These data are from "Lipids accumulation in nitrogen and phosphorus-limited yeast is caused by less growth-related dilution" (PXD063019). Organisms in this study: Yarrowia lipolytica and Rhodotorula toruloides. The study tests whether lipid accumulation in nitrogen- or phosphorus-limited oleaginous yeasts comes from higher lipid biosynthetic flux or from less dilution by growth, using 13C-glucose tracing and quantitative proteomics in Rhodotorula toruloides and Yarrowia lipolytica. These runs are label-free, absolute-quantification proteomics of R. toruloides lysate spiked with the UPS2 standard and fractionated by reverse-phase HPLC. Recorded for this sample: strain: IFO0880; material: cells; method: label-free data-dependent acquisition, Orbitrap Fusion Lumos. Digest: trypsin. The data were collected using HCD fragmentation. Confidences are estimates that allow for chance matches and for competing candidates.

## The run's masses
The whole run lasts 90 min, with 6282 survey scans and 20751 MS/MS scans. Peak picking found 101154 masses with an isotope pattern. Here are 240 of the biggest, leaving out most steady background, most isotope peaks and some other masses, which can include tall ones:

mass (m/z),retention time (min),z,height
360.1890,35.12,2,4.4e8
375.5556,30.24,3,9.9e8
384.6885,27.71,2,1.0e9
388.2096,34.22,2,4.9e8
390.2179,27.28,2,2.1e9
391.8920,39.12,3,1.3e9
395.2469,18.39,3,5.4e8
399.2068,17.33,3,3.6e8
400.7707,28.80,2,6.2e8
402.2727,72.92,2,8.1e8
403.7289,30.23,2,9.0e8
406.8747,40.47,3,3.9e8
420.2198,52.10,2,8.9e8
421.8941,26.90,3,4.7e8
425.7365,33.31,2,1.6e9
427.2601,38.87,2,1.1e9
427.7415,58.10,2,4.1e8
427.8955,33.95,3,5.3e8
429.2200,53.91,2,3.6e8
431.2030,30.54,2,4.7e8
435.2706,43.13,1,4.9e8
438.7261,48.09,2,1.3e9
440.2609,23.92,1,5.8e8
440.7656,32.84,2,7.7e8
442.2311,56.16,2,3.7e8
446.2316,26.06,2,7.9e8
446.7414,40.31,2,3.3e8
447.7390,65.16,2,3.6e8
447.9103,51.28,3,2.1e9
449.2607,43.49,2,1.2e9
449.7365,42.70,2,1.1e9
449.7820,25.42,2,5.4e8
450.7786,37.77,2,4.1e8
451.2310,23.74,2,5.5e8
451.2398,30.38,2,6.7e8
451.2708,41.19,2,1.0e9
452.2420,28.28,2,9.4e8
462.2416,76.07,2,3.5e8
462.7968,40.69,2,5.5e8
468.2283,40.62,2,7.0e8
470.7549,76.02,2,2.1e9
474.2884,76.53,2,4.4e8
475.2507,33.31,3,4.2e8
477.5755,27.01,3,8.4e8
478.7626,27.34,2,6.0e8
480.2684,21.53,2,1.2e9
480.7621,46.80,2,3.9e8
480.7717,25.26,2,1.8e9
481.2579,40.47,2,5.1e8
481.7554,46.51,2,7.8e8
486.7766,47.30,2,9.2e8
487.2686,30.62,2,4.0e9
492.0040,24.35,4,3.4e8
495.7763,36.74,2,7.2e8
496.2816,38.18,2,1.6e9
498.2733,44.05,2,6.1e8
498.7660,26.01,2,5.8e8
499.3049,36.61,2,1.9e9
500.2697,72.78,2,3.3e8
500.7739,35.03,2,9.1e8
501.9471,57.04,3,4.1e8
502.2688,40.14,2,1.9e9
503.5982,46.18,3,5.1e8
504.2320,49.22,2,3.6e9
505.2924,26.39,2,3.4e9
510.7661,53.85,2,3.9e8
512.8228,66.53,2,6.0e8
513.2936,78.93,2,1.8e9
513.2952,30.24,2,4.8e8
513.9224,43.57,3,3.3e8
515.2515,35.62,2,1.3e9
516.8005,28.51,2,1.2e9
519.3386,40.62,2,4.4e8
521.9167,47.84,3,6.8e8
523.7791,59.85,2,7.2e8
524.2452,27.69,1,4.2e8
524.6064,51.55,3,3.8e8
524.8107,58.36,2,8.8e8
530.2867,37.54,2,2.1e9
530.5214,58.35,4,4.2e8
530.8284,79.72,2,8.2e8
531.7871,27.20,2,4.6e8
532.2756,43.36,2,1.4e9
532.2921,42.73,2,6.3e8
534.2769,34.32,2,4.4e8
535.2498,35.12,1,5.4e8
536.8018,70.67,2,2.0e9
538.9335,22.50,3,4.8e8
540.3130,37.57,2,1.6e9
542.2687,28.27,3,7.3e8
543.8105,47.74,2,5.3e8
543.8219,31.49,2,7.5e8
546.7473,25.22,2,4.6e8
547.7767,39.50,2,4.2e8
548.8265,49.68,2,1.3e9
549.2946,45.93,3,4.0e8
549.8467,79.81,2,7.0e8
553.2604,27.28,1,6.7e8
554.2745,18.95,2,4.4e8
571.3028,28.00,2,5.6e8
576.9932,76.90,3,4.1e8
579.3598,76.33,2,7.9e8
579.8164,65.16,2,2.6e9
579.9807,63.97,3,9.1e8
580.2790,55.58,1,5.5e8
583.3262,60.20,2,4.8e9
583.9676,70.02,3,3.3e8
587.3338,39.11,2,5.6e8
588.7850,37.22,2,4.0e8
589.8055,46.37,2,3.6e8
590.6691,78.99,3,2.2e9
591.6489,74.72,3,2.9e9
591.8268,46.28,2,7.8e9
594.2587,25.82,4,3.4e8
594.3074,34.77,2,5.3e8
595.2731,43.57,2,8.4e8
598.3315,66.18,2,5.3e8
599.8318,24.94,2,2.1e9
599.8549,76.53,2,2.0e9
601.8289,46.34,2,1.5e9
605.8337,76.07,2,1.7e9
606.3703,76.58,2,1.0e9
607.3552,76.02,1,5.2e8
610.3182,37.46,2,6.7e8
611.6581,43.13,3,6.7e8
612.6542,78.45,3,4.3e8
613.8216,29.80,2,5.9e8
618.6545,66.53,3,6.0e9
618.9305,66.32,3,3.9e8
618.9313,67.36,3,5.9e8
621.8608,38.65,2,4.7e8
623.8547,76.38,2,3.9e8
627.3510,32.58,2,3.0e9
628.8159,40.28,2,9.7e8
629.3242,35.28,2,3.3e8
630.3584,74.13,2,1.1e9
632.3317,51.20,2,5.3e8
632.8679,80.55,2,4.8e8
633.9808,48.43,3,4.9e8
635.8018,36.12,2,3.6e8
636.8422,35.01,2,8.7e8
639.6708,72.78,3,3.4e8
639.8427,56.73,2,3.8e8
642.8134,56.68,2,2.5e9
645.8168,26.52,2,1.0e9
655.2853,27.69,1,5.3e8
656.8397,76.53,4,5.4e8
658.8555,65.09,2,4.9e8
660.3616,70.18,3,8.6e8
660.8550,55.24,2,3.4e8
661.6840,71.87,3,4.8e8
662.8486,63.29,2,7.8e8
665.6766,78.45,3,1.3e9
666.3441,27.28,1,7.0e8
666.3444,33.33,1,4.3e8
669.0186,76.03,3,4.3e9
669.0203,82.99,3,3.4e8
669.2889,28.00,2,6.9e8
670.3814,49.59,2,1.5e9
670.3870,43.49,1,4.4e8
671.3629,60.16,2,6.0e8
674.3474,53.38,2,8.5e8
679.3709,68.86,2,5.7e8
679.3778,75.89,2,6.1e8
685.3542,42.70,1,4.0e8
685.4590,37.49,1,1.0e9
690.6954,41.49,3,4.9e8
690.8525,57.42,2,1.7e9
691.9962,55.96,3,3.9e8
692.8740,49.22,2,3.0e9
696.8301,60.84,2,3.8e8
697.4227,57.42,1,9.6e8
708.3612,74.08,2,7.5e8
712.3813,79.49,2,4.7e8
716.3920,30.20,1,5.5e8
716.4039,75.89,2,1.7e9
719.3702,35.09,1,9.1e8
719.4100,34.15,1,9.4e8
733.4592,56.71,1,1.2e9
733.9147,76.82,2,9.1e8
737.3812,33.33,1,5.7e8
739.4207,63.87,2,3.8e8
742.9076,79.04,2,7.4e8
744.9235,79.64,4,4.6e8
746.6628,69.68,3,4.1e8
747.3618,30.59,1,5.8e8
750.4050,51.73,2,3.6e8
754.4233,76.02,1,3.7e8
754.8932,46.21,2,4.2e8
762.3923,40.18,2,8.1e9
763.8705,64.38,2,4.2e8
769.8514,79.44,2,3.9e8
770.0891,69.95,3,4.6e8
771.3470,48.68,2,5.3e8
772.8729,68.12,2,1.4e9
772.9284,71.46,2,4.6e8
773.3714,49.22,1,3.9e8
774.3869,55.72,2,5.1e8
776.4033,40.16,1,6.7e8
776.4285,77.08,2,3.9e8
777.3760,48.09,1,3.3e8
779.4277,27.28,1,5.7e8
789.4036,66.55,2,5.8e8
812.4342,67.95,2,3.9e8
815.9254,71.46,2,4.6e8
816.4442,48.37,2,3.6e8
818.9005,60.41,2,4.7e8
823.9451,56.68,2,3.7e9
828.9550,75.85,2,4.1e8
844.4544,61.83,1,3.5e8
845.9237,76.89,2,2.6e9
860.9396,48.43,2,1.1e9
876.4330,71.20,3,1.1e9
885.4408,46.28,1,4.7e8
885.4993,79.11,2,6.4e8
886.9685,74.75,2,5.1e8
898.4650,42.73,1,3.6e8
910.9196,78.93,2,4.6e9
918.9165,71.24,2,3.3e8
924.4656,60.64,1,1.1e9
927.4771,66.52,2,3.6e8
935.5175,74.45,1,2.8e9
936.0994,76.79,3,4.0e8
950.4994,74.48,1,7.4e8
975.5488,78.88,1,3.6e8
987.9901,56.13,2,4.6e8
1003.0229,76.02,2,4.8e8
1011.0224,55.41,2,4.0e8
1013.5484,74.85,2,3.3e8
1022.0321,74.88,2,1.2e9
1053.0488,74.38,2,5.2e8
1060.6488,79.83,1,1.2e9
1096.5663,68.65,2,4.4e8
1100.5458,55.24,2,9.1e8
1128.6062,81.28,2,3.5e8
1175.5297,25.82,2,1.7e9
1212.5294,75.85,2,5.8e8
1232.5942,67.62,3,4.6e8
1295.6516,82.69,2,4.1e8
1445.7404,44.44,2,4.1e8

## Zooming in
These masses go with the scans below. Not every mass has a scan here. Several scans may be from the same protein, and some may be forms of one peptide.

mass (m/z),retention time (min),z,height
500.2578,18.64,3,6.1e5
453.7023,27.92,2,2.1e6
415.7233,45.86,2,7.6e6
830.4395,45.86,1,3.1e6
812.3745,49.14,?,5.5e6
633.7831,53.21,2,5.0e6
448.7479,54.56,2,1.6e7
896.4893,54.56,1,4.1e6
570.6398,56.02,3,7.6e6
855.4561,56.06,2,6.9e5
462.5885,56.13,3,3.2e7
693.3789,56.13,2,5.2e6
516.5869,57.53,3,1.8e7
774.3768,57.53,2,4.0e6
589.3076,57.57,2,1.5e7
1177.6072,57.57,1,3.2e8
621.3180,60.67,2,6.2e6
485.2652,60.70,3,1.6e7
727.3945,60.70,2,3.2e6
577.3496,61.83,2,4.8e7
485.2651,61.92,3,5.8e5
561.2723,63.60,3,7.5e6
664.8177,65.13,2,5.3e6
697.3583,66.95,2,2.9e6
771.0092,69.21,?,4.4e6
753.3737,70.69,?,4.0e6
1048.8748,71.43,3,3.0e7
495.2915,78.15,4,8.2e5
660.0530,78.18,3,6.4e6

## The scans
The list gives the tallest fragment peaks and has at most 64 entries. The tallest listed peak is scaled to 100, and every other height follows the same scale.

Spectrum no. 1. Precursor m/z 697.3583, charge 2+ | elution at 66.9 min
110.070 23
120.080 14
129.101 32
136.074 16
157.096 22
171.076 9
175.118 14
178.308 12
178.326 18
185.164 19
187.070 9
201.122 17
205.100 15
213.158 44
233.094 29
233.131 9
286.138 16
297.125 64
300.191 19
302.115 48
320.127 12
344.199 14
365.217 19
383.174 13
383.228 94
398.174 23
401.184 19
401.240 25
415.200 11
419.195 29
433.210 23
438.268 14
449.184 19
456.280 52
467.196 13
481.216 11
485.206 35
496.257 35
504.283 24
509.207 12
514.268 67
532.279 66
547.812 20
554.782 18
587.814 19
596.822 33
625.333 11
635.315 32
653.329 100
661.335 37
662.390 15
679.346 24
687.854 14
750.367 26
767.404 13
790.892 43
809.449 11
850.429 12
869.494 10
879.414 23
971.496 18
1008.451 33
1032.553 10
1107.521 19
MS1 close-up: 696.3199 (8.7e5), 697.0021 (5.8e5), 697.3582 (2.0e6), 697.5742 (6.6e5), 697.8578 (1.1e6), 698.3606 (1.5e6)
Interpretation: unknown

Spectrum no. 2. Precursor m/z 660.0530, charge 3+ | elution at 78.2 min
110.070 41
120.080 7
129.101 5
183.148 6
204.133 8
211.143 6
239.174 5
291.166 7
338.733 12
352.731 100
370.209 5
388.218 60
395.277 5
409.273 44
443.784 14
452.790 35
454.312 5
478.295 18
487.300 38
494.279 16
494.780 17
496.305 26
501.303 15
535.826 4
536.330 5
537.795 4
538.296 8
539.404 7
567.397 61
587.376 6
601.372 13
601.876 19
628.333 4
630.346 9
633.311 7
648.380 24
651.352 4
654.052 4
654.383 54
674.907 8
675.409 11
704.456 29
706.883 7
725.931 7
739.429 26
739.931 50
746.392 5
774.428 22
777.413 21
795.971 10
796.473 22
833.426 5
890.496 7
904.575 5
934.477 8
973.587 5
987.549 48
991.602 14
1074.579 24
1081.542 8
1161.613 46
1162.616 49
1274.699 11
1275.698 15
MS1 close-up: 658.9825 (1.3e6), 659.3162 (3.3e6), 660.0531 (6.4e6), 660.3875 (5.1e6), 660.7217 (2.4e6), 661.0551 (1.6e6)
Interpretation: RLIALHLSSPLFELPSGK
Assignment confidence: firm
Source protein: ER membrane protein complex subunit 2 (FGENESH: predicted gene_12.76, A0A0K3CNK8)
Ions assigned:
352.731: b6++
567.397: b5+
388.218: y4+
654.383: prec-NH3+++
1162.616: y11+ M+1
987.549: y9+
1161.613: y11+
409.273: b7++
110.070: immonium H
487.300: b9-H2O++
452.790: b8++
704.456: b6+
739.429: b13++
496.305: b9++
1074.579: y10+
777.413: y7+
601.876: b11++ M+1
494.780: y9++ M+1
494.279: y9++
1275.698: y12+ M+1
501.303: y5+
443.784: b8-H2O++
991.602: b9+
601.372: b11++
675.409: b12++ M+1
1274.699: y12+
795.971: b14++
630.346: y6+
674.907: b12++
204.133: y2+
120.080: immonium F
539.404: a5+
890.496: y8+
291.166: y3+
183.148: int(PL-CO)
211.143: int(PL)
536.330: b10-H2O++ M+1
454.312: b4+
370.209: y4-H2O+
973.587: b9-H2O+
904.575: b8+
129.101: y1-H2O+
654.052: prec-H2O+++
535.826: b10-H2O++
537.795: y10++

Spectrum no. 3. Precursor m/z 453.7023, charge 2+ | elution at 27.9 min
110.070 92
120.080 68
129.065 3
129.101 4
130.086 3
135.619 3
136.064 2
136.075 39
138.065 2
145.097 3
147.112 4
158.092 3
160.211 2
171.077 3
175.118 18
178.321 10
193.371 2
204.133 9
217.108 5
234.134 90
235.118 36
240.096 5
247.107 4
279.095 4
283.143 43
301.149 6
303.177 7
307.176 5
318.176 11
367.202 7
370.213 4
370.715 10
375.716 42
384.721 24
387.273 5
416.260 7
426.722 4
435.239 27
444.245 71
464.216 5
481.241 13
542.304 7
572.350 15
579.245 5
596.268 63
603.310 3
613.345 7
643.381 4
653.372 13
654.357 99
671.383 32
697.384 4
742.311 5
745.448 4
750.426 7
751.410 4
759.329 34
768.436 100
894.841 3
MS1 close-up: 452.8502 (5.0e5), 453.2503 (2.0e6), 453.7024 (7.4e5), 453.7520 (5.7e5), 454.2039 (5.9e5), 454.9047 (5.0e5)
Interpretation: FYDYNGK
Assignment confidence: firm
Source protein: RHTO0S22e02146g1_1 (RHTO0S_22e02146g, A0A061BM65)
Ions assigned:
120.080: immonium F
596.268: y5+
283.143: a2+
136.075: immonium Y
759.329: y6+
481.241: y4+
318.176: y3+
204.133: y2+
301.149: y3-NH3+
464.216: y4-NH3+
579.245: y5-NH3+
742.311: y6-NH3+
147.112: y1+
129.101: y1-H2O+
130.086: y1-NH3+

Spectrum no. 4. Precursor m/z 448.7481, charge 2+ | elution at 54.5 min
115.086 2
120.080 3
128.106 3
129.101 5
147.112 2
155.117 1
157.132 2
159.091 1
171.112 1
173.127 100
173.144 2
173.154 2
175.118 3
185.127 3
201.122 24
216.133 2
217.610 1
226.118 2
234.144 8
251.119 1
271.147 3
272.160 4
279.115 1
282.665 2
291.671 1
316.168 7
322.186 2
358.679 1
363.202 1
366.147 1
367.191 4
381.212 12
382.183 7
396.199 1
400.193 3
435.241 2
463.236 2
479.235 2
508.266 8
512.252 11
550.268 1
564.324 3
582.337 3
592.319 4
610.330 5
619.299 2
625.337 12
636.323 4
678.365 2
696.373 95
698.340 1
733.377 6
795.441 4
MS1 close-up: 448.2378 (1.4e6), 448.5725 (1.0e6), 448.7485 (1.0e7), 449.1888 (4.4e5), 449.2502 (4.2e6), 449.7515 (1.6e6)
Interpretation: TVALMFSK
Assignment confidence: firm
Source protein: ornithine carbamoyltransferase (AAT19DRAFT_13302, A0A2T0AE55)
Ions assigned:
173.127: a2+
696.373: y6+
201.122: b2+
625.337: y5+
381.212: y3+
512.252: y4+
234.144: y2+
316.168: int(ALM)
129.101: y1-H2O+
272.160: b3+
795.441: y7+
185.127: int(AL)
120.080: immonium F
678.365: y6-H2O+
147.112: y1+
157.132: int(AL-CO)
463.236: int(ALMF)
216.133: y2-H2O+
363.202: y3-H2O+
366.147: int(MFS)
279.115: int(MF)
251.119: int(MF-CO)
171.112: int(VA)

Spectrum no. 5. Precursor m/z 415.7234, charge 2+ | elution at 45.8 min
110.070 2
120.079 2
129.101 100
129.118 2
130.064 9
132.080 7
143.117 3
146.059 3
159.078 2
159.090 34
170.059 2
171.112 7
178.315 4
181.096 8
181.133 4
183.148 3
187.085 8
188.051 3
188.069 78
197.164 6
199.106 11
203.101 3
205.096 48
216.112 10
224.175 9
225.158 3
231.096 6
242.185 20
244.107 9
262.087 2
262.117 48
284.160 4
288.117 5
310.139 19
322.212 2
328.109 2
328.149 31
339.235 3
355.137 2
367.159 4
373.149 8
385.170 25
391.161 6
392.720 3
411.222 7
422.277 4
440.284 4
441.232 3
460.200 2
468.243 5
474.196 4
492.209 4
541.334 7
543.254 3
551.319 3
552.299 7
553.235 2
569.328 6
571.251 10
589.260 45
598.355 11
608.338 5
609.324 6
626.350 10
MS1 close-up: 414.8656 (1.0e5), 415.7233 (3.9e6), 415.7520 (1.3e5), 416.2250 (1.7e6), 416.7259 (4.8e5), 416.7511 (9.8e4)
Interpretation: KLPTEGW
Assignment confidence: firm
Source protein: Terpene cyclase/mutase family member (FGENESH: predicted gene_1.780, A0A0K3C5H0)
Ions assigned:
262.117: y2+
205.096: y1+
589.260: y5+
159.090: immonium W
328.149: int(PTE)
385.170: int(PTEG)
242.185: b2+
310.139: int(PTE-H2O)
199.106: int(PT)
598.355: a6+
571.251: y5-H2O+
626.350: b6+
244.107: y2-H2O+
224.175: b2-H2O+
181.096: int(PT-H2O)
187.085: y1-H2O+
373.149: y3-H2O+
552.299: b5-NH3+
171.112: int(PT-CO)
541.334: a5+
231.096: int(TE)
569.328: b5+
391.161: y3+
609.324: b6-NH3+
608.338: b6-H2O+
288.117: int(TEG)
474.196: y4-H2O+
492.209: y4+
440.284: b4+
422.277: b4-H2O+
203.101: int(TE-CO)
225.158: b2-NH3+
551.319: b5-H2O+
339.235: b3+
441.232: int(LPTE)
322.212: b3-NH3+

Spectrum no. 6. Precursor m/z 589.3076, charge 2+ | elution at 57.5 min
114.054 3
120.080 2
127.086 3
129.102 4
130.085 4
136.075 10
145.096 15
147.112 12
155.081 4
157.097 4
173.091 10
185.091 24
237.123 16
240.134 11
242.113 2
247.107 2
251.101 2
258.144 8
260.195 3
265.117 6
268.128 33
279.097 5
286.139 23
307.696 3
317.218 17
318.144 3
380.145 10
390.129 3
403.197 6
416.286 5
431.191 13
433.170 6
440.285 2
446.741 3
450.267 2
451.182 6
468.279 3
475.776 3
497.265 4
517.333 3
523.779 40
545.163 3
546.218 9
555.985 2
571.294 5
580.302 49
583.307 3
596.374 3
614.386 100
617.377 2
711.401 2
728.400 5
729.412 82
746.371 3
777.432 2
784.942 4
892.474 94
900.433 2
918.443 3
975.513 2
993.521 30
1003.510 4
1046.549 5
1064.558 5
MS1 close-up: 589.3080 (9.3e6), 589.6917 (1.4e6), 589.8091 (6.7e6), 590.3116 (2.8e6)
Interpretation: (+42.01)-AATYDPTVGLK
Assignment confidence: firm
Source protein: sphingolipid C(9)-methyltransferase (FGENESH: predicted gene_12.116, A0A0K3CNN6)
Ions assigned:
614.386: y6+
892.474: y8+
729.412: y7+
580.302: prec-H2O++
523.779: y10-H2O++
268.128: b3-H2O+
993.521: y9+
185.091: b2+
286.139: b3+
317.218: y3+
237.123: int(TY-CO)
145.096: int(AT-CO)
431.191: b4-H2O+
147.112: y1+
380.145: int(TYD)
136.075: immonium Y
173.091: int(AT)
546.218: b5-H2O+
258.144: a3+
451.182: int(ATYD)
265.117: int(TY)
416.286: y4+
279.097: int(YD)
1046.549: y10-H2O+
1064.558: y10+
497.265: y9++
129.102: y1-H2O+
157.097: a2+
155.081: int(AT-H2O)
130.085: y1-NH3+
114.054: b1+
307.696: y6++
446.741: y8++
596.374: y6-H2O+
468.279: int(PTVGL)
517.333: y5+
260.195: y2+
247.107: int(TY-H2O)
975.513: y9-H2O+
711.401: y7-H2O+
251.101: int(YD-CO)

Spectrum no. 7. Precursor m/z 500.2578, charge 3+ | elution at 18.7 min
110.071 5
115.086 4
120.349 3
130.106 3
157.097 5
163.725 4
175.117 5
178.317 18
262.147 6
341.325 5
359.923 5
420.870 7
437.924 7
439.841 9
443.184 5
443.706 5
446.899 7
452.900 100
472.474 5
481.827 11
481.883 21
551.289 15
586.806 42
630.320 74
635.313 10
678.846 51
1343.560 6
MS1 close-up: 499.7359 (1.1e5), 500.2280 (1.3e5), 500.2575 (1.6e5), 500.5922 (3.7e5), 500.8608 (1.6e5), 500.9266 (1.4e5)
Interpretation: AAPSASTPRPETASR
Assignment confidence: good
Source protein: BTB domain-containing protein (FGENESH: predicted gene_9.113, A0A0K3CP01)
Ions assigned:
452.900: y13+++
630.320: y12++
678.846: y13++
586.806: y11++
551.289: y10++
262.147: y2+
175.117: y1+
115.086: a2+

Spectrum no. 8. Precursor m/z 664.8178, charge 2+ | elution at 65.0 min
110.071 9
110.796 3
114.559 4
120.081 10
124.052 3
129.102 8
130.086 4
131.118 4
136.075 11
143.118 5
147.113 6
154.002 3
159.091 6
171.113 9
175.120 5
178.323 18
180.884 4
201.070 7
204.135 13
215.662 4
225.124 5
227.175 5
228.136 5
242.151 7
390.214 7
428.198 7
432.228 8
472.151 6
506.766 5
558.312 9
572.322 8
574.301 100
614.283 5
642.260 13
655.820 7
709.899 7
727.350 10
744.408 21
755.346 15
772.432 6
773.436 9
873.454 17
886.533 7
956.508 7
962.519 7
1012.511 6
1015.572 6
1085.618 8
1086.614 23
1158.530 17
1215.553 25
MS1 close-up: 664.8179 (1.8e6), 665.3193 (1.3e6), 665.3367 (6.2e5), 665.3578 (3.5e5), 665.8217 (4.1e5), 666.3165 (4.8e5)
Interpretation: LGGC(+125.05)EGIPSWGK
Assignment confidence: firm
Source protein: Terpene cyclase/mutase family member (FGENESH: predicted gene_1.780, A0A0K3C5H0)
Ions assigned:
574.301: y5+
1215.553: y11+
744.408: y7+
1158.530: y10+
873.454: y8+
755.346: b7+
642.260: b6+
204.135: y2+
727.350: a7+
171.113: b2+
129.102: y1-H2O+
428.198: int(PSWG)
390.214: y3+
655.820: prec-H2O++
147.113: y1+
159.091: immonium W
472.151: int(GGC(+125.05)E)
143.118: a2+
228.136: b3+
130.086: y1-NH3+

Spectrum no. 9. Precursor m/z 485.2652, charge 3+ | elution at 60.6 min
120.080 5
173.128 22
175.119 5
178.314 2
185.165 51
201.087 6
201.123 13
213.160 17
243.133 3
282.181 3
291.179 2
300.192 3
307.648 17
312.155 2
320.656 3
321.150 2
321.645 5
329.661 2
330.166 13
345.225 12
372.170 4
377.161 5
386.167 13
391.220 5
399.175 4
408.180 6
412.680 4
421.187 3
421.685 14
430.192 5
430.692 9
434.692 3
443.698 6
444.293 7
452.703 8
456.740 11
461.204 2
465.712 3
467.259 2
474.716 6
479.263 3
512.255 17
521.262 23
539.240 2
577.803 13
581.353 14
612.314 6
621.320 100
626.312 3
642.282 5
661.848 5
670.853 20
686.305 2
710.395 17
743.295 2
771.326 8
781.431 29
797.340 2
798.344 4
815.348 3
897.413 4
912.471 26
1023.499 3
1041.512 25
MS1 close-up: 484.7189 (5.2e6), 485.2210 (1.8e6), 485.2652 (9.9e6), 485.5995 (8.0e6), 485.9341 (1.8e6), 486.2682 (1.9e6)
Interpretation: IVSLEMAEHVGIR
Assignment confidence: firm
Source protein: sphingolipid C(9)-methyltransferase (FGENESH: predicted gene_12.116, A0A0K3CNN6)
Ions assigned:
621.320: y11++
185.165: a2+
781.431: y7+
912.471: y8+
1041.512: y9+
521.262: y9++
173.128: int(SL-CO)
670.853: y12++
710.395: y6+
213.160: b2+
512.255: y9-H2O++
581.353: y5+
201.123: int(SL)
330.166: int(SLE)
577.803: y10++
345.225: y3+
456.740: y8++
444.293: y4+
201.087: int(AE)
612.314: y11-H2O++
391.220: y7++
661.848: y12-H2O++
175.119: y1+
282.181: b3-H2O+
1023.499: y9-H2O+
243.133: int(LE)
479.263: prec-H2O+++
300.192: b3+
291.179: y5++
461.204: int(SLEM)
312.155: int(SLE-H2O)

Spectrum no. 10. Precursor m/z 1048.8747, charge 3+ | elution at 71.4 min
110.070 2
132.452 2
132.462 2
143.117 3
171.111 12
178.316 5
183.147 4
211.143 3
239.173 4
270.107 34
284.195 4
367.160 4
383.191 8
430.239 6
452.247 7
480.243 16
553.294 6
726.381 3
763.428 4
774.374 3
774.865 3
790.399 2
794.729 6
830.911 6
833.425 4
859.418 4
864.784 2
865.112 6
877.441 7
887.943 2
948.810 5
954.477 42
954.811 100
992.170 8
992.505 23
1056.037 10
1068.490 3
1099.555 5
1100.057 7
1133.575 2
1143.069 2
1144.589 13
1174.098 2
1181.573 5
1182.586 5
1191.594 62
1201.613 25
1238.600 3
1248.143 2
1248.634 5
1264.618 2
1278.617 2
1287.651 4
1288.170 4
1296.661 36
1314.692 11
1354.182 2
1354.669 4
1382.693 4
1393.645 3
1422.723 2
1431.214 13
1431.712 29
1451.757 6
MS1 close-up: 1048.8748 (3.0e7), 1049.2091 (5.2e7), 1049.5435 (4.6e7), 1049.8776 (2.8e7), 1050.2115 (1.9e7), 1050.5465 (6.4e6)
Interpretation: VALPGDPLPSSPSSSSTLHLGPGLSTSTAPASR
Assignment confidence: firm
Source protein: Ribosomal RNA-processing protein 40 (FGENESH: predicted gene_2.30, A0A0K3C933)
Ions assigned:
954.811: y30+++ M+1
1191.594: y25++
954.477: y30+++
1296.661: y27++
270.107: int(PGD)
1431.712: y30++ M+1
1201.613: y13+
992.505: y31+++ M+1
480.243: int(PGDPL)
1431.214: y30++
1144.589: y12+
171.111: b2+
1314.692: y14+
1056.037: y22++
992.170: y31+++
383.191: int(LPGD)
1100.057: y23++ M+1
877.441: y9+
430.239: y4+
553.294: b6+
1451.757: y15+
1248.634: y26++ M+1
1182.586: y25-H2O++
1099.555: y23++
284.195: b3+
763.428: b8+
859.418: y9-H2O+
183.147: int(LP-CO)
367.160: int(PGDP)
1287.651: b14-H2O+
1288.170: y27-NH3++
1382.693: y29++
143.117: a2+
726.381: y15++
211.143: int(LP)
110.070: immonium H
1248.143: y26++
1143.069: y24++
1422.723: y30-NH3++
790.399: y8+
1354.182: y28++

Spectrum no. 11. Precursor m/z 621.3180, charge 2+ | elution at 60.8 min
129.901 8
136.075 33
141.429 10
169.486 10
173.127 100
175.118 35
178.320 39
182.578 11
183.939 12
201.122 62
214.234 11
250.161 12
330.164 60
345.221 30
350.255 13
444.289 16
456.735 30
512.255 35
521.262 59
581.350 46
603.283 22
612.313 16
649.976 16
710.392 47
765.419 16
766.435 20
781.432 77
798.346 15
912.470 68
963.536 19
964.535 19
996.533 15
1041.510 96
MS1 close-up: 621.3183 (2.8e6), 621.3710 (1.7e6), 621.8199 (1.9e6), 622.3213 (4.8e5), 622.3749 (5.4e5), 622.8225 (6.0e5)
Relative to scan 9, this peptide measures about 212.15 Da lighter. The two peak together, so the shorter may have broken off the longer in the ion source. Recurring here: that scan's y4+, y5+, y6+, y7+, y8+, y8++, y9+ and y9++.
Interpretation: SLEMAEHVGIR
Assignment confidence: firm
Source protein: sphingolipid C(9)-methyltransferase (FGENESH: predicted gene_12.116, A0A0K3CNN6)
Ions assigned:
173.127: a2+
1041.510: y9+
781.432: y7+
912.470: y8+
201.122: b2+
330.164: b3+
521.262: y9++
710.392: y6+
581.350: y5+
175.118: y1+
512.255: y9-H2O++
456.735: y8++
345.221: y3+
444.289: y4+
612.313: prec-H2O++
798.346: b7+

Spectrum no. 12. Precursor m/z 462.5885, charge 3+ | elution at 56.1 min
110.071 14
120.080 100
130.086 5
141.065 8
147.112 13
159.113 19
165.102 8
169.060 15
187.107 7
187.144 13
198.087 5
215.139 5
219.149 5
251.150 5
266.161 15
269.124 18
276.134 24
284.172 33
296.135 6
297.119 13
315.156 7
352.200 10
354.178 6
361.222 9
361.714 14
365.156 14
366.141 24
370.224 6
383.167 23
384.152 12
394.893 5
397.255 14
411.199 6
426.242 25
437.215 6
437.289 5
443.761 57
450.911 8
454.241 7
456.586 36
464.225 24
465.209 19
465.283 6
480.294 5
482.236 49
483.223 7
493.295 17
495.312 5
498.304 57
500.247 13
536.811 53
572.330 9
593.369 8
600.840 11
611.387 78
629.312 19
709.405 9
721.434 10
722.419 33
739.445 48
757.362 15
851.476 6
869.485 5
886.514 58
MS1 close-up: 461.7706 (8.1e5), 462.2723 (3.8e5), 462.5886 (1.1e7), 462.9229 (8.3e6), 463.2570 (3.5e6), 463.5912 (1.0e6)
Interpretation: QGGASVFQITLHK
Assignment confidence: firm
Source protein: sphingolipid C(9)-methyltransferase (FGENESH: predicted gene_12.116, A0A0K3CNN6)
Ions assigned:
120.080: immonium F
611.387: y5+
886.514: y7+
498.304: y4+
443.761: y7++
536.811: y9++
482.236: b6-H2O+
739.445: y6+
456.586: prec-H2O+++
284.172: y2+
722.419: y6-NH3+
276.134: int(FQ)
383.167: b5-H2O+
159.113: int(SV-CO)
493.295: y8++
266.161: y2-H2O+
757.362: b8-H2O+
169.060: b2-NH3+
397.255: y3+
361.714: y6-NH3++
110.071: immonium H
147.112: y1+
187.144: int(IT-CO)
297.119: b4-NH3+
500.247: b6+
384.152: b5-NH3+
600.840: y11++
721.434: y6-H2O+
352.200: int(TLH)
361.222: y6-H2O++
572.330: y10++
187.107: int(SV)
483.223: b6-NH3+
296.135: b4-H2O+
465.283: int(ITLH)
370.224: y6++
869.485: y7-NH3+
130.086: y1-NH3+
251.150: int(LH)
480.294: y4-H2O+
215.139: int(IT)

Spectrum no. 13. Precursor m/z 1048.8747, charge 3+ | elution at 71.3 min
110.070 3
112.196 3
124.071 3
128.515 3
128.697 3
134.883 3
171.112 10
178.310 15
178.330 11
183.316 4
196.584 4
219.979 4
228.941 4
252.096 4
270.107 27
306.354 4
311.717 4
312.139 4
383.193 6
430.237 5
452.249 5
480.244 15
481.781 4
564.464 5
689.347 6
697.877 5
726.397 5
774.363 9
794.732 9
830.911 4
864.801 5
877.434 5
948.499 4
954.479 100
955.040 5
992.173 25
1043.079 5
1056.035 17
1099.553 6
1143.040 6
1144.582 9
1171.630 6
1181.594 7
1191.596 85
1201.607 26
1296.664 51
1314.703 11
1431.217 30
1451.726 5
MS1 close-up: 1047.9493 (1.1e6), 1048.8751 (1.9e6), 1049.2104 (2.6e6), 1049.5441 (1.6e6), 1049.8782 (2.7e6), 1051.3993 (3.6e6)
Same precursor as scan 10 and at about the same time. The peaks in common include that scan's y15++, y22++, y23++, y25++, y27++, y30++, y30+++ and y31+++.
Interpretation: VALPGDPLPSSPSSSSTLHLGPGLSTSTAPASR
Assignment confidence: good
Source protein: Ribosomal RNA-processing protein 40 (FGENESH: predicted gene_2.30, A0A0K3C933)
Ions assigned:
954.479: y30+++
1191.596: y25++
1296.664: y27++
1431.217: y30++
270.107: int(PGD)
1201.607: y13+
992.173: y31+++
1056.035: y22++
480.244: int(PGDPL)
1314.703: y14+
171.112: b2+
1144.582: y12+
383.193: int(LPGD)
1099.553: y23++
689.347: y7+
430.237: y4+
877.434: y9+
726.397: y15++
110.070: immonium H

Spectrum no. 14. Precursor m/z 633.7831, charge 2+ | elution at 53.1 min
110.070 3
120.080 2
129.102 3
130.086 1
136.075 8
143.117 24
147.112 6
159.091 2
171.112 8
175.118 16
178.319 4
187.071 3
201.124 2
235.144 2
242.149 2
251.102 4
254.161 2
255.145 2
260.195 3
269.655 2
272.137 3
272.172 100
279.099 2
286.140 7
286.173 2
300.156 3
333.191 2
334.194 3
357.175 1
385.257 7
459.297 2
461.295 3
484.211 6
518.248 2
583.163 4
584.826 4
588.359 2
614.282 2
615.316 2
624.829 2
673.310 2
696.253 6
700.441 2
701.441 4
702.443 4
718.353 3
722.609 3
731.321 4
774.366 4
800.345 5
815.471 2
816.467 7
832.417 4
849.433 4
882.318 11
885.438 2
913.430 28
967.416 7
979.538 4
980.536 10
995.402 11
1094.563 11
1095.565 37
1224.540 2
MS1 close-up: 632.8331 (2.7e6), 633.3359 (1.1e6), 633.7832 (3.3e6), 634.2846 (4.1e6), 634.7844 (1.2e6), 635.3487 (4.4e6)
Interpretation: DAIFM(+15.99)HC(+47.98)LPR
Assignment confidence: good
Source protein: ornithine carbamoyltransferase (AAT19DRAFT_13302, A0A2T0AE55)
Ions assigned:
272.172: y2+
175.118: y1+
995.402: b8+
882.318: b7+
385.257: y3+
967.416: y7+
484.211: y7++
731.321: b6+
583.163: int(FM(+15.99)HC(+47.98))
300.156: b3+
187.071: b2+
110.070: immonium H
673.310: y5+
255.145: y2-NH3+
254.161: y2-H2O+
120.080: immonium F

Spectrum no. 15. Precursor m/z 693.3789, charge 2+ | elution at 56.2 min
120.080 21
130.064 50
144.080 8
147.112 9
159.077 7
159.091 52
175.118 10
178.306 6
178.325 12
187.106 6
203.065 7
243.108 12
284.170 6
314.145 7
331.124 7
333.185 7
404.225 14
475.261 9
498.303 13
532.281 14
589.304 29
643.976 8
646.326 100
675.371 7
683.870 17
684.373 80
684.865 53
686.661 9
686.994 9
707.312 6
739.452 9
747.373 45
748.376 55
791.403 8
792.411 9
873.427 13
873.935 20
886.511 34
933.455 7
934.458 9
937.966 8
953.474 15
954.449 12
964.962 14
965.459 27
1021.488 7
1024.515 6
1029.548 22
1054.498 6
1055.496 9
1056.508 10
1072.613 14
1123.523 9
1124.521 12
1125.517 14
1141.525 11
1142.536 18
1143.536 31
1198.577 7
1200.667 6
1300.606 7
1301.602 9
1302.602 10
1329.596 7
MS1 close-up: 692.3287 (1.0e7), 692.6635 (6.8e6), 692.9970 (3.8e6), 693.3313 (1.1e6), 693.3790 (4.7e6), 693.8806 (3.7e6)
Same neutral mass as scan 12, at another charge and at about the same time. The peaks in common include that scan's y1+, y2+, y4+ and y7+.
Interpretation: QGGASVFQITLHK
Assignment confidence: firm
Source protein: sphingolipid C(9)-methyltransferase (FGENESH: predicted gene_12.116, A0A0K3CNN6)
Ions assigned:
684.373: prec-H2O++
684.865: prec-NH3++
886.511: y7+
120.080: immonium F
1072.613: y9+
498.303: y4+
243.108: b3+
147.112: y1+
314.145: b4+
284.170: y2+
1200.667: y11+
Another precursor seems to contribute: SDQYGRVFTSWTGGGAAASR (3+, m/z 691.99): y1+ 175.118, b2+ 203.065, b3+ 331.124, y3+ 333.185, y4+ 404.225, y5+ 475.261, y6+ 532.281, y7+ 589.304, y8+ 646.326, b6+ 707.312, y9+ 747.373, y10+ 933.455, b9+ 1054.498, b10+ 1141.525

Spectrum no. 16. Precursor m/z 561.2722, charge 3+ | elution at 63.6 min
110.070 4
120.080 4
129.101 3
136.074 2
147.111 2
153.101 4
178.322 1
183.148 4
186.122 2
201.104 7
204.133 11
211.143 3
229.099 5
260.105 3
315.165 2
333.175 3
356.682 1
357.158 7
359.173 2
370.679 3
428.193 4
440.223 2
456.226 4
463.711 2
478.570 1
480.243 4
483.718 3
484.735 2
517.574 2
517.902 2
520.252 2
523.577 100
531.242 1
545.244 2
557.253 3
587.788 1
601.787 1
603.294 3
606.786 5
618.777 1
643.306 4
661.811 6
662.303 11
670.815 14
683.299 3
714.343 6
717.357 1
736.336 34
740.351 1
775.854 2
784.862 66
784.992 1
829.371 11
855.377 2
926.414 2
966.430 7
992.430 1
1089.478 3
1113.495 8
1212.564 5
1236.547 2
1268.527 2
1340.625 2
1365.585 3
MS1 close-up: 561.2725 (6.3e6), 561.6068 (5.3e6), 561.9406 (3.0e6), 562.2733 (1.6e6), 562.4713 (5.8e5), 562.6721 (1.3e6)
Interpretation: IPMQVFHDAYFEGK
Assignment confidence: firm
Source protein: sphingolipid C(9)-methyltransferase (FGENESH: predicted gene_12.116, A0A0K3CNN6)
Ions assigned:
523.577: y13+++
784.862: y13++
736.336: y12++
670.815: y11++
204.133: y2+
662.303: y11-NH3++
829.371: y7+
1113.495: y9+
966.430: y8+
357.158: int(PMQ)
201.104: int(PM-CO)
714.343: y6+
661.811: y11-H2O++
1212.564: y10+
606.786: y10++
229.099: int(PM)
643.306: y5+
120.080: immonium F
110.070: immonium H
480.243: y4+
456.226: int(PMQV)
183.148: a2+
129.101: y1-H2O+
483.718: y8++
260.105: int(MQ)
211.143: b2+
557.253: y9++
333.175: y3+
603.294: int(PMQVF)
186.122: y2-H2O+
484.735: b8++
520.252: b9++
147.111: y1+
775.854: y13-H2O++
1340.625: y11+
359.173: int(MQV)
136.074: immonium Y
315.165: y3-H2O+
740.351: int(PMQVFH)
601.787: b10++

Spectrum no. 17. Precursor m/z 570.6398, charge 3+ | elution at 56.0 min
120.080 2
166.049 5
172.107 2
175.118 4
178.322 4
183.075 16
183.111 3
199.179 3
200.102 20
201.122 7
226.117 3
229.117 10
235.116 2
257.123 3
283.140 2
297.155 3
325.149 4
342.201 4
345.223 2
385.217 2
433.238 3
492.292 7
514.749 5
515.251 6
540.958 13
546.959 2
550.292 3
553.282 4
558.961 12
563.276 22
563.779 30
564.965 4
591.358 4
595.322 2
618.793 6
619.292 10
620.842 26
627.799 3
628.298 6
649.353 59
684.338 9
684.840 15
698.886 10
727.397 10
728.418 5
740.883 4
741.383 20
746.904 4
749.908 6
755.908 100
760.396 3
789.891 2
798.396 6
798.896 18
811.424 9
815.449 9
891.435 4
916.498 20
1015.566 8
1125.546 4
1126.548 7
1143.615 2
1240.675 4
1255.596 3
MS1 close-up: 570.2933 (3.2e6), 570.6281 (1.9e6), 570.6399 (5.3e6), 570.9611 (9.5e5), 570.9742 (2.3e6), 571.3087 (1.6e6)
Interpretation: AQGGVGPQVTSHVFGLR
Assignment confidence: firm
Source protein: Mitochondrial protein (FGENESH: predicted gene_6.68, A0A0K3CFL5)
Ions assigned:
755.908: y15++
649.353: y12++
620.842: y11++
200.102: b2+
916.498: y8+
183.075: b2-NH3+
698.886: y13++
727.397: y14++
811.424: y16-NH3++
815.449: y7+
1015.566: y9+
201.122: int(VT)
492.292: y4+
728.418: y6+
746.904: y15-H2O++
175.118: y1+
591.358: y5+
564.965: prec-NH3+++
1240.675: y11+
226.117: int(PQ)
257.123: b3+
183.111: int(VT-H2O)
345.223: y3+
546.959: y16+++
1143.615: y10+
172.107: a2+
283.140: int(GPQ)
120.080: immonium F

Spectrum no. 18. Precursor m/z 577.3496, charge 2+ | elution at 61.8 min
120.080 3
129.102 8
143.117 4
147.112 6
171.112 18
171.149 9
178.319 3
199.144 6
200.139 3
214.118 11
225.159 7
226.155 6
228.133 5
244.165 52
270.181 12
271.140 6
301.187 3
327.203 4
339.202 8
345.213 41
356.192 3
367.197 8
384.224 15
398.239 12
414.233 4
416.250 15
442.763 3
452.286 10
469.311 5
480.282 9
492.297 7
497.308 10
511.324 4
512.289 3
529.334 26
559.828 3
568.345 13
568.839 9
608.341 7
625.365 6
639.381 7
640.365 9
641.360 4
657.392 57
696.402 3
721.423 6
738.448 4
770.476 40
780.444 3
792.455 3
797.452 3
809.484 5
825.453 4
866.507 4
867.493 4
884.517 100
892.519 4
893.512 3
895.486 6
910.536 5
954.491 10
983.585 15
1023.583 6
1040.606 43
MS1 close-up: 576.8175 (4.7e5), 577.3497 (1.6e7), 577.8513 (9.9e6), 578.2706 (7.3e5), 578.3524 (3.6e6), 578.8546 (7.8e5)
Interpretation: LGVNLQIATPK
Assignment confidence: firm
Source protein: ornithine carbamoyltransferase (AAT19DRAFT_13302, A0A2T0AE55)
Ions assigned:
884.517: y8+
657.392: y6+
244.165: y2+
1040.606: y10+
345.213: y3+
770.476: y7+
529.334: y5+
171.112: b2+
983.585: y9+
416.250: y4+
384.224: b4+
568.345: prec-H2O++
270.181: b3+
398.239: y4-H2O+
214.118: int(VN)
497.308: b5+
480.282: b5-NH3+
640.365: y6-NH3+
568.839: prec-NH3++
367.197: b4-NH3+
129.102: y1-H2O+
492.297: y9++
639.381: y6-H2O+
608.341: b6-NH3+
271.140: int(GVN)
625.365: b6+
147.112: y1+
1023.583: y10-NH3+
721.423: b7-NH3+
226.155: y2-H2O+
469.311: a5+
910.536: b9+
809.484: b8+
228.133: int(NL)
867.493: y8-NH3+
866.507: y8-H2O+
414.233: int(QIAT)
738.448: b7+
892.519: b9-H2O+
143.117: a2+
327.203: y3-H2O+
511.324: y5-H2O+
200.139: int(NL-CO)
356.192: int(NLQ)
512.289: y10-NH3++
792.455: b8-NH3+
442.763: y8++
893.512: b9-NH3+

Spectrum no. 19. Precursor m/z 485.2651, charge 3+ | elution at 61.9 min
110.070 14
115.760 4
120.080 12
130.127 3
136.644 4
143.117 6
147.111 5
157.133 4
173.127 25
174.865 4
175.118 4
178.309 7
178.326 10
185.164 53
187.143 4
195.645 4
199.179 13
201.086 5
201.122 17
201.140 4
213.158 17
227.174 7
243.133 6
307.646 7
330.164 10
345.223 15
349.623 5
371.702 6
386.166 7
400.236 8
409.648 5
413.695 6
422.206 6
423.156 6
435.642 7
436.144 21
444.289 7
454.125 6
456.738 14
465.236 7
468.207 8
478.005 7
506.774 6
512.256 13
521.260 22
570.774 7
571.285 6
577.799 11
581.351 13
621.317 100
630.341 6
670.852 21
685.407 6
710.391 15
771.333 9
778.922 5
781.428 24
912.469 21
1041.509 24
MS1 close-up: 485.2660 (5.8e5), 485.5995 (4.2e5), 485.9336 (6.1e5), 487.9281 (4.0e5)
Same precursor as scan 9. Recurring here: scan 9's y7+, y8+, y8++, y9+, y9++, y10++, y11++ and y12++.
Interpretation: IVSLEMAEHVGIR
Assignment confidence: firm
Source protein: sphingolipid C(9)-methyltransferase (FGENESH: predicted gene_12.116, A0A0K3CNN6)
Ions assigned:
621.317: y11++
185.164: a2+
173.127: int(SL-CO)
781.428: y7+
1041.509: y9+
521.260: y9++
670.852: y12++
912.469: y8+
201.122: int(SL)
213.158: b2+
345.223: y3+
710.391: y6+
110.070: immonium H
456.738: y8++
512.256: y9-H2O++
581.351: y5+
577.799: y10++
330.164: int(SLE)
444.289: y4+
243.133: int(LE)
201.086: int(AE)
175.118: y1+

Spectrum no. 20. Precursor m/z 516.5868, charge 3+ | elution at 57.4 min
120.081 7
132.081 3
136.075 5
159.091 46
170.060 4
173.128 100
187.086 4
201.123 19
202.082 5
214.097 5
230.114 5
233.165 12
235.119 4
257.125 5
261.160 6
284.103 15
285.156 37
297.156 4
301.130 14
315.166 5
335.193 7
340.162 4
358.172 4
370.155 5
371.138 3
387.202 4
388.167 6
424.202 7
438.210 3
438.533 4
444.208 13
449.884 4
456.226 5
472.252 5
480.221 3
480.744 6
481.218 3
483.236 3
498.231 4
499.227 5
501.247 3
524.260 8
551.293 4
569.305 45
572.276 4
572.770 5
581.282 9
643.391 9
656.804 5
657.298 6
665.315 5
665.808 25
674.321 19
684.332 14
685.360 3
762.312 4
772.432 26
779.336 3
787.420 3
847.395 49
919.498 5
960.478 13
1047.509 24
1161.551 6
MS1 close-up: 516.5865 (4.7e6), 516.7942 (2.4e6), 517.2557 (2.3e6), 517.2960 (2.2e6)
Interpretation: SLWNSIYDPHSTK
Assignment confidence: firm
Source protein: Mitochondrial protein (FGENESH: predicted gene_6.68, A0A0K3CFL5)
Ions assigned:
173.128: a2+
847.395: y7+
569.305: y5+
285.156: y5++
665.808: y11-NH3++
1047.509: y9+
674.321: y11++
201.123: b2+
684.332: y6+
301.130: int(WN)
960.478: y8+
581.282: y10++
524.260: y9++
335.193: y3+
424.202: y7++
1161.551: y10+
480.744: y8++
136.075: immonium Y
472.252: y4+
202.082: int(NS)
315.166: int(NSI)
665.315: y11-H2O++
572.770: y10-NH3++
235.119: int(PH)
387.202: b3+
449.884: y11+++
551.293: y5-H2O+
297.156: int(NSI-H2O)
572.276: y10-H2O++
501.247: b4+
483.236: b4-H2O+

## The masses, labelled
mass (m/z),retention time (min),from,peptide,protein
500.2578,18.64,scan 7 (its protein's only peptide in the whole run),AAPSASTPRPETASR,BTB domain-containing protein (A0A0K3CP01) (rests on one peptide)
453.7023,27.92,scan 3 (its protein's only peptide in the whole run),FYDYNGK,RHTO0S22e02146g1_1 (A0A061BM65) (rests on one peptide)
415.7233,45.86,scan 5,KLPTEGW,Terpene cyclase/mutase family member (A0A0K3C5H0)
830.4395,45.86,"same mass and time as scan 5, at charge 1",KLPTEGW,Terpene cyclase/mutase family member (A0A0K3C5H0)
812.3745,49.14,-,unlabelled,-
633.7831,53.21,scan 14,DAIFM(+15.99)HC(+47.98)LPR,ornithine carbamoyltransferase (A0A2T0AE55)
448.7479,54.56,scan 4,TVALMFSK,ornithine carbamoyltransferase (A0A2T0AE55)
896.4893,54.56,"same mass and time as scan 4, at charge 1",TVALMFSK,ornithine carbamoyltransferase (A0A2T0AE55)
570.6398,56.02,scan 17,AQGGVGPQVTSHVFGLR,Mitochondrial protein (A0A0K3CFL5)
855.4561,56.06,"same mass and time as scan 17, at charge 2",AQGGVGPQVTSHVFGLR,Mitochondrial protein (A0A0K3CFL5)
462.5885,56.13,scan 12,QGGASVFQITLHK,sphingolipid C(9)-methyltransferase (A0A0K3CNN6)
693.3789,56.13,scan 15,QGGASVFQITLHK,sphingolipid C(9)-methyltransferase (A0A0K3CNN6)
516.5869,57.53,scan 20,SLWNSIYDPHSTK,Mitochondrial protein (A0A0K3CFL5)
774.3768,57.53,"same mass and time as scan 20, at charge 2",SLWNSIYDPHSTK,Mitochondrial protein (A0A0K3CFL5)
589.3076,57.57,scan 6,(+42.01)-AATYDPTVGLK,sphingolipid C(9)-methyltransferase (A0A0K3CNN6)
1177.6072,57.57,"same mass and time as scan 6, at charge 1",(+42.01)-AATYDPTVGLK,sphingolipid C(9)-methyltransferase (A0A0K3CNN6)
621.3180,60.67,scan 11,SLEMAEHVGIR,sphingolipid C(9)-methyltransferase (A0A0K3CNN6)
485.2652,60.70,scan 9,IVSLEMAEHVGIR,sphingolipid C(9)-methyltransferase (A0A0K3CNN6)
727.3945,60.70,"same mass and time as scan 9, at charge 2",IVSLEMAEHVGIR,sphingolipid C(9)-methyltransferase (A0A0K3CNN6)
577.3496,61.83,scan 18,LGVNLQIATPK,ornithine carbamoyltransferase (A0A2T0AE55)
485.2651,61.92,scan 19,IVSLEMAEHVGIR,sphingolipid C(9)-methyltransferase (A0A0K3CNN6)
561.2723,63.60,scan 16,IPMQVFHDAYFEGK,sphingolipid C(9)-methyltransferase (A0A0K3CNN6)
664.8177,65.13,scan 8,LGGC(+125.05)EGIPSWGK,Terpene cyclase/mutase family member (A0A0K3C5H0)
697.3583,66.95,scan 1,unlabelled,-
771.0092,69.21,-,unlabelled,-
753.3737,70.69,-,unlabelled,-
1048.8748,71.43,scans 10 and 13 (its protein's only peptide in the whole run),VALPGDPLPSSPSSSSTLHLGPGLSTSTAPASR,Ribosomal RNA-processing protein 40 (A0A0K3C933) (rests on one peptide)
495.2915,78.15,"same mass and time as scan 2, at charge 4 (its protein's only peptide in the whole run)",RLIALHLSSPLFELPSGK,ER membrane protein complex subunit 2 (A0A0K3CNK8) (rests on one peptide)
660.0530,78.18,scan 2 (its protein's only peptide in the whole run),RLIALHLSSPLFELPSGK,ER membrane protein complex subunit 2 (A0A0K3CNK8) (rests on one peptide)

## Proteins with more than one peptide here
- Scans 4, 14 and 18: 3 peptides of ornithine carbamoyltransferase (AAT19DRAFT_13302, A0A2T0AE55). These scans cover residues 106-113, 243-253 and 333-342 of its 383 residues.
- Scans 5 and 8: 2 peptides of Terpene cyclase/mutase family member (FGENESH: predicted gene_1.780, A0A0K3C5H0). These scans cover residues 204-215 and 739-745 of its 745 residues.
- Scans 6, 9, 11, 12, 15, 16 and 19: 5 peptides of sphingolipid C(9)-methyltransferase (FGENESH: predicted gene_12.116, A0A0K3CNN6). These scans cover residues 3-13, 120-133, 309-321 and 443-455 of its 484 residues.
- Scans 17 and 20: 2 peptides of Mitochondrial protein (FGENESH: predicted gene_6.68, A0A0K3CFL5). These scans cover residues 154-166 and 220-236 of its 287 residues.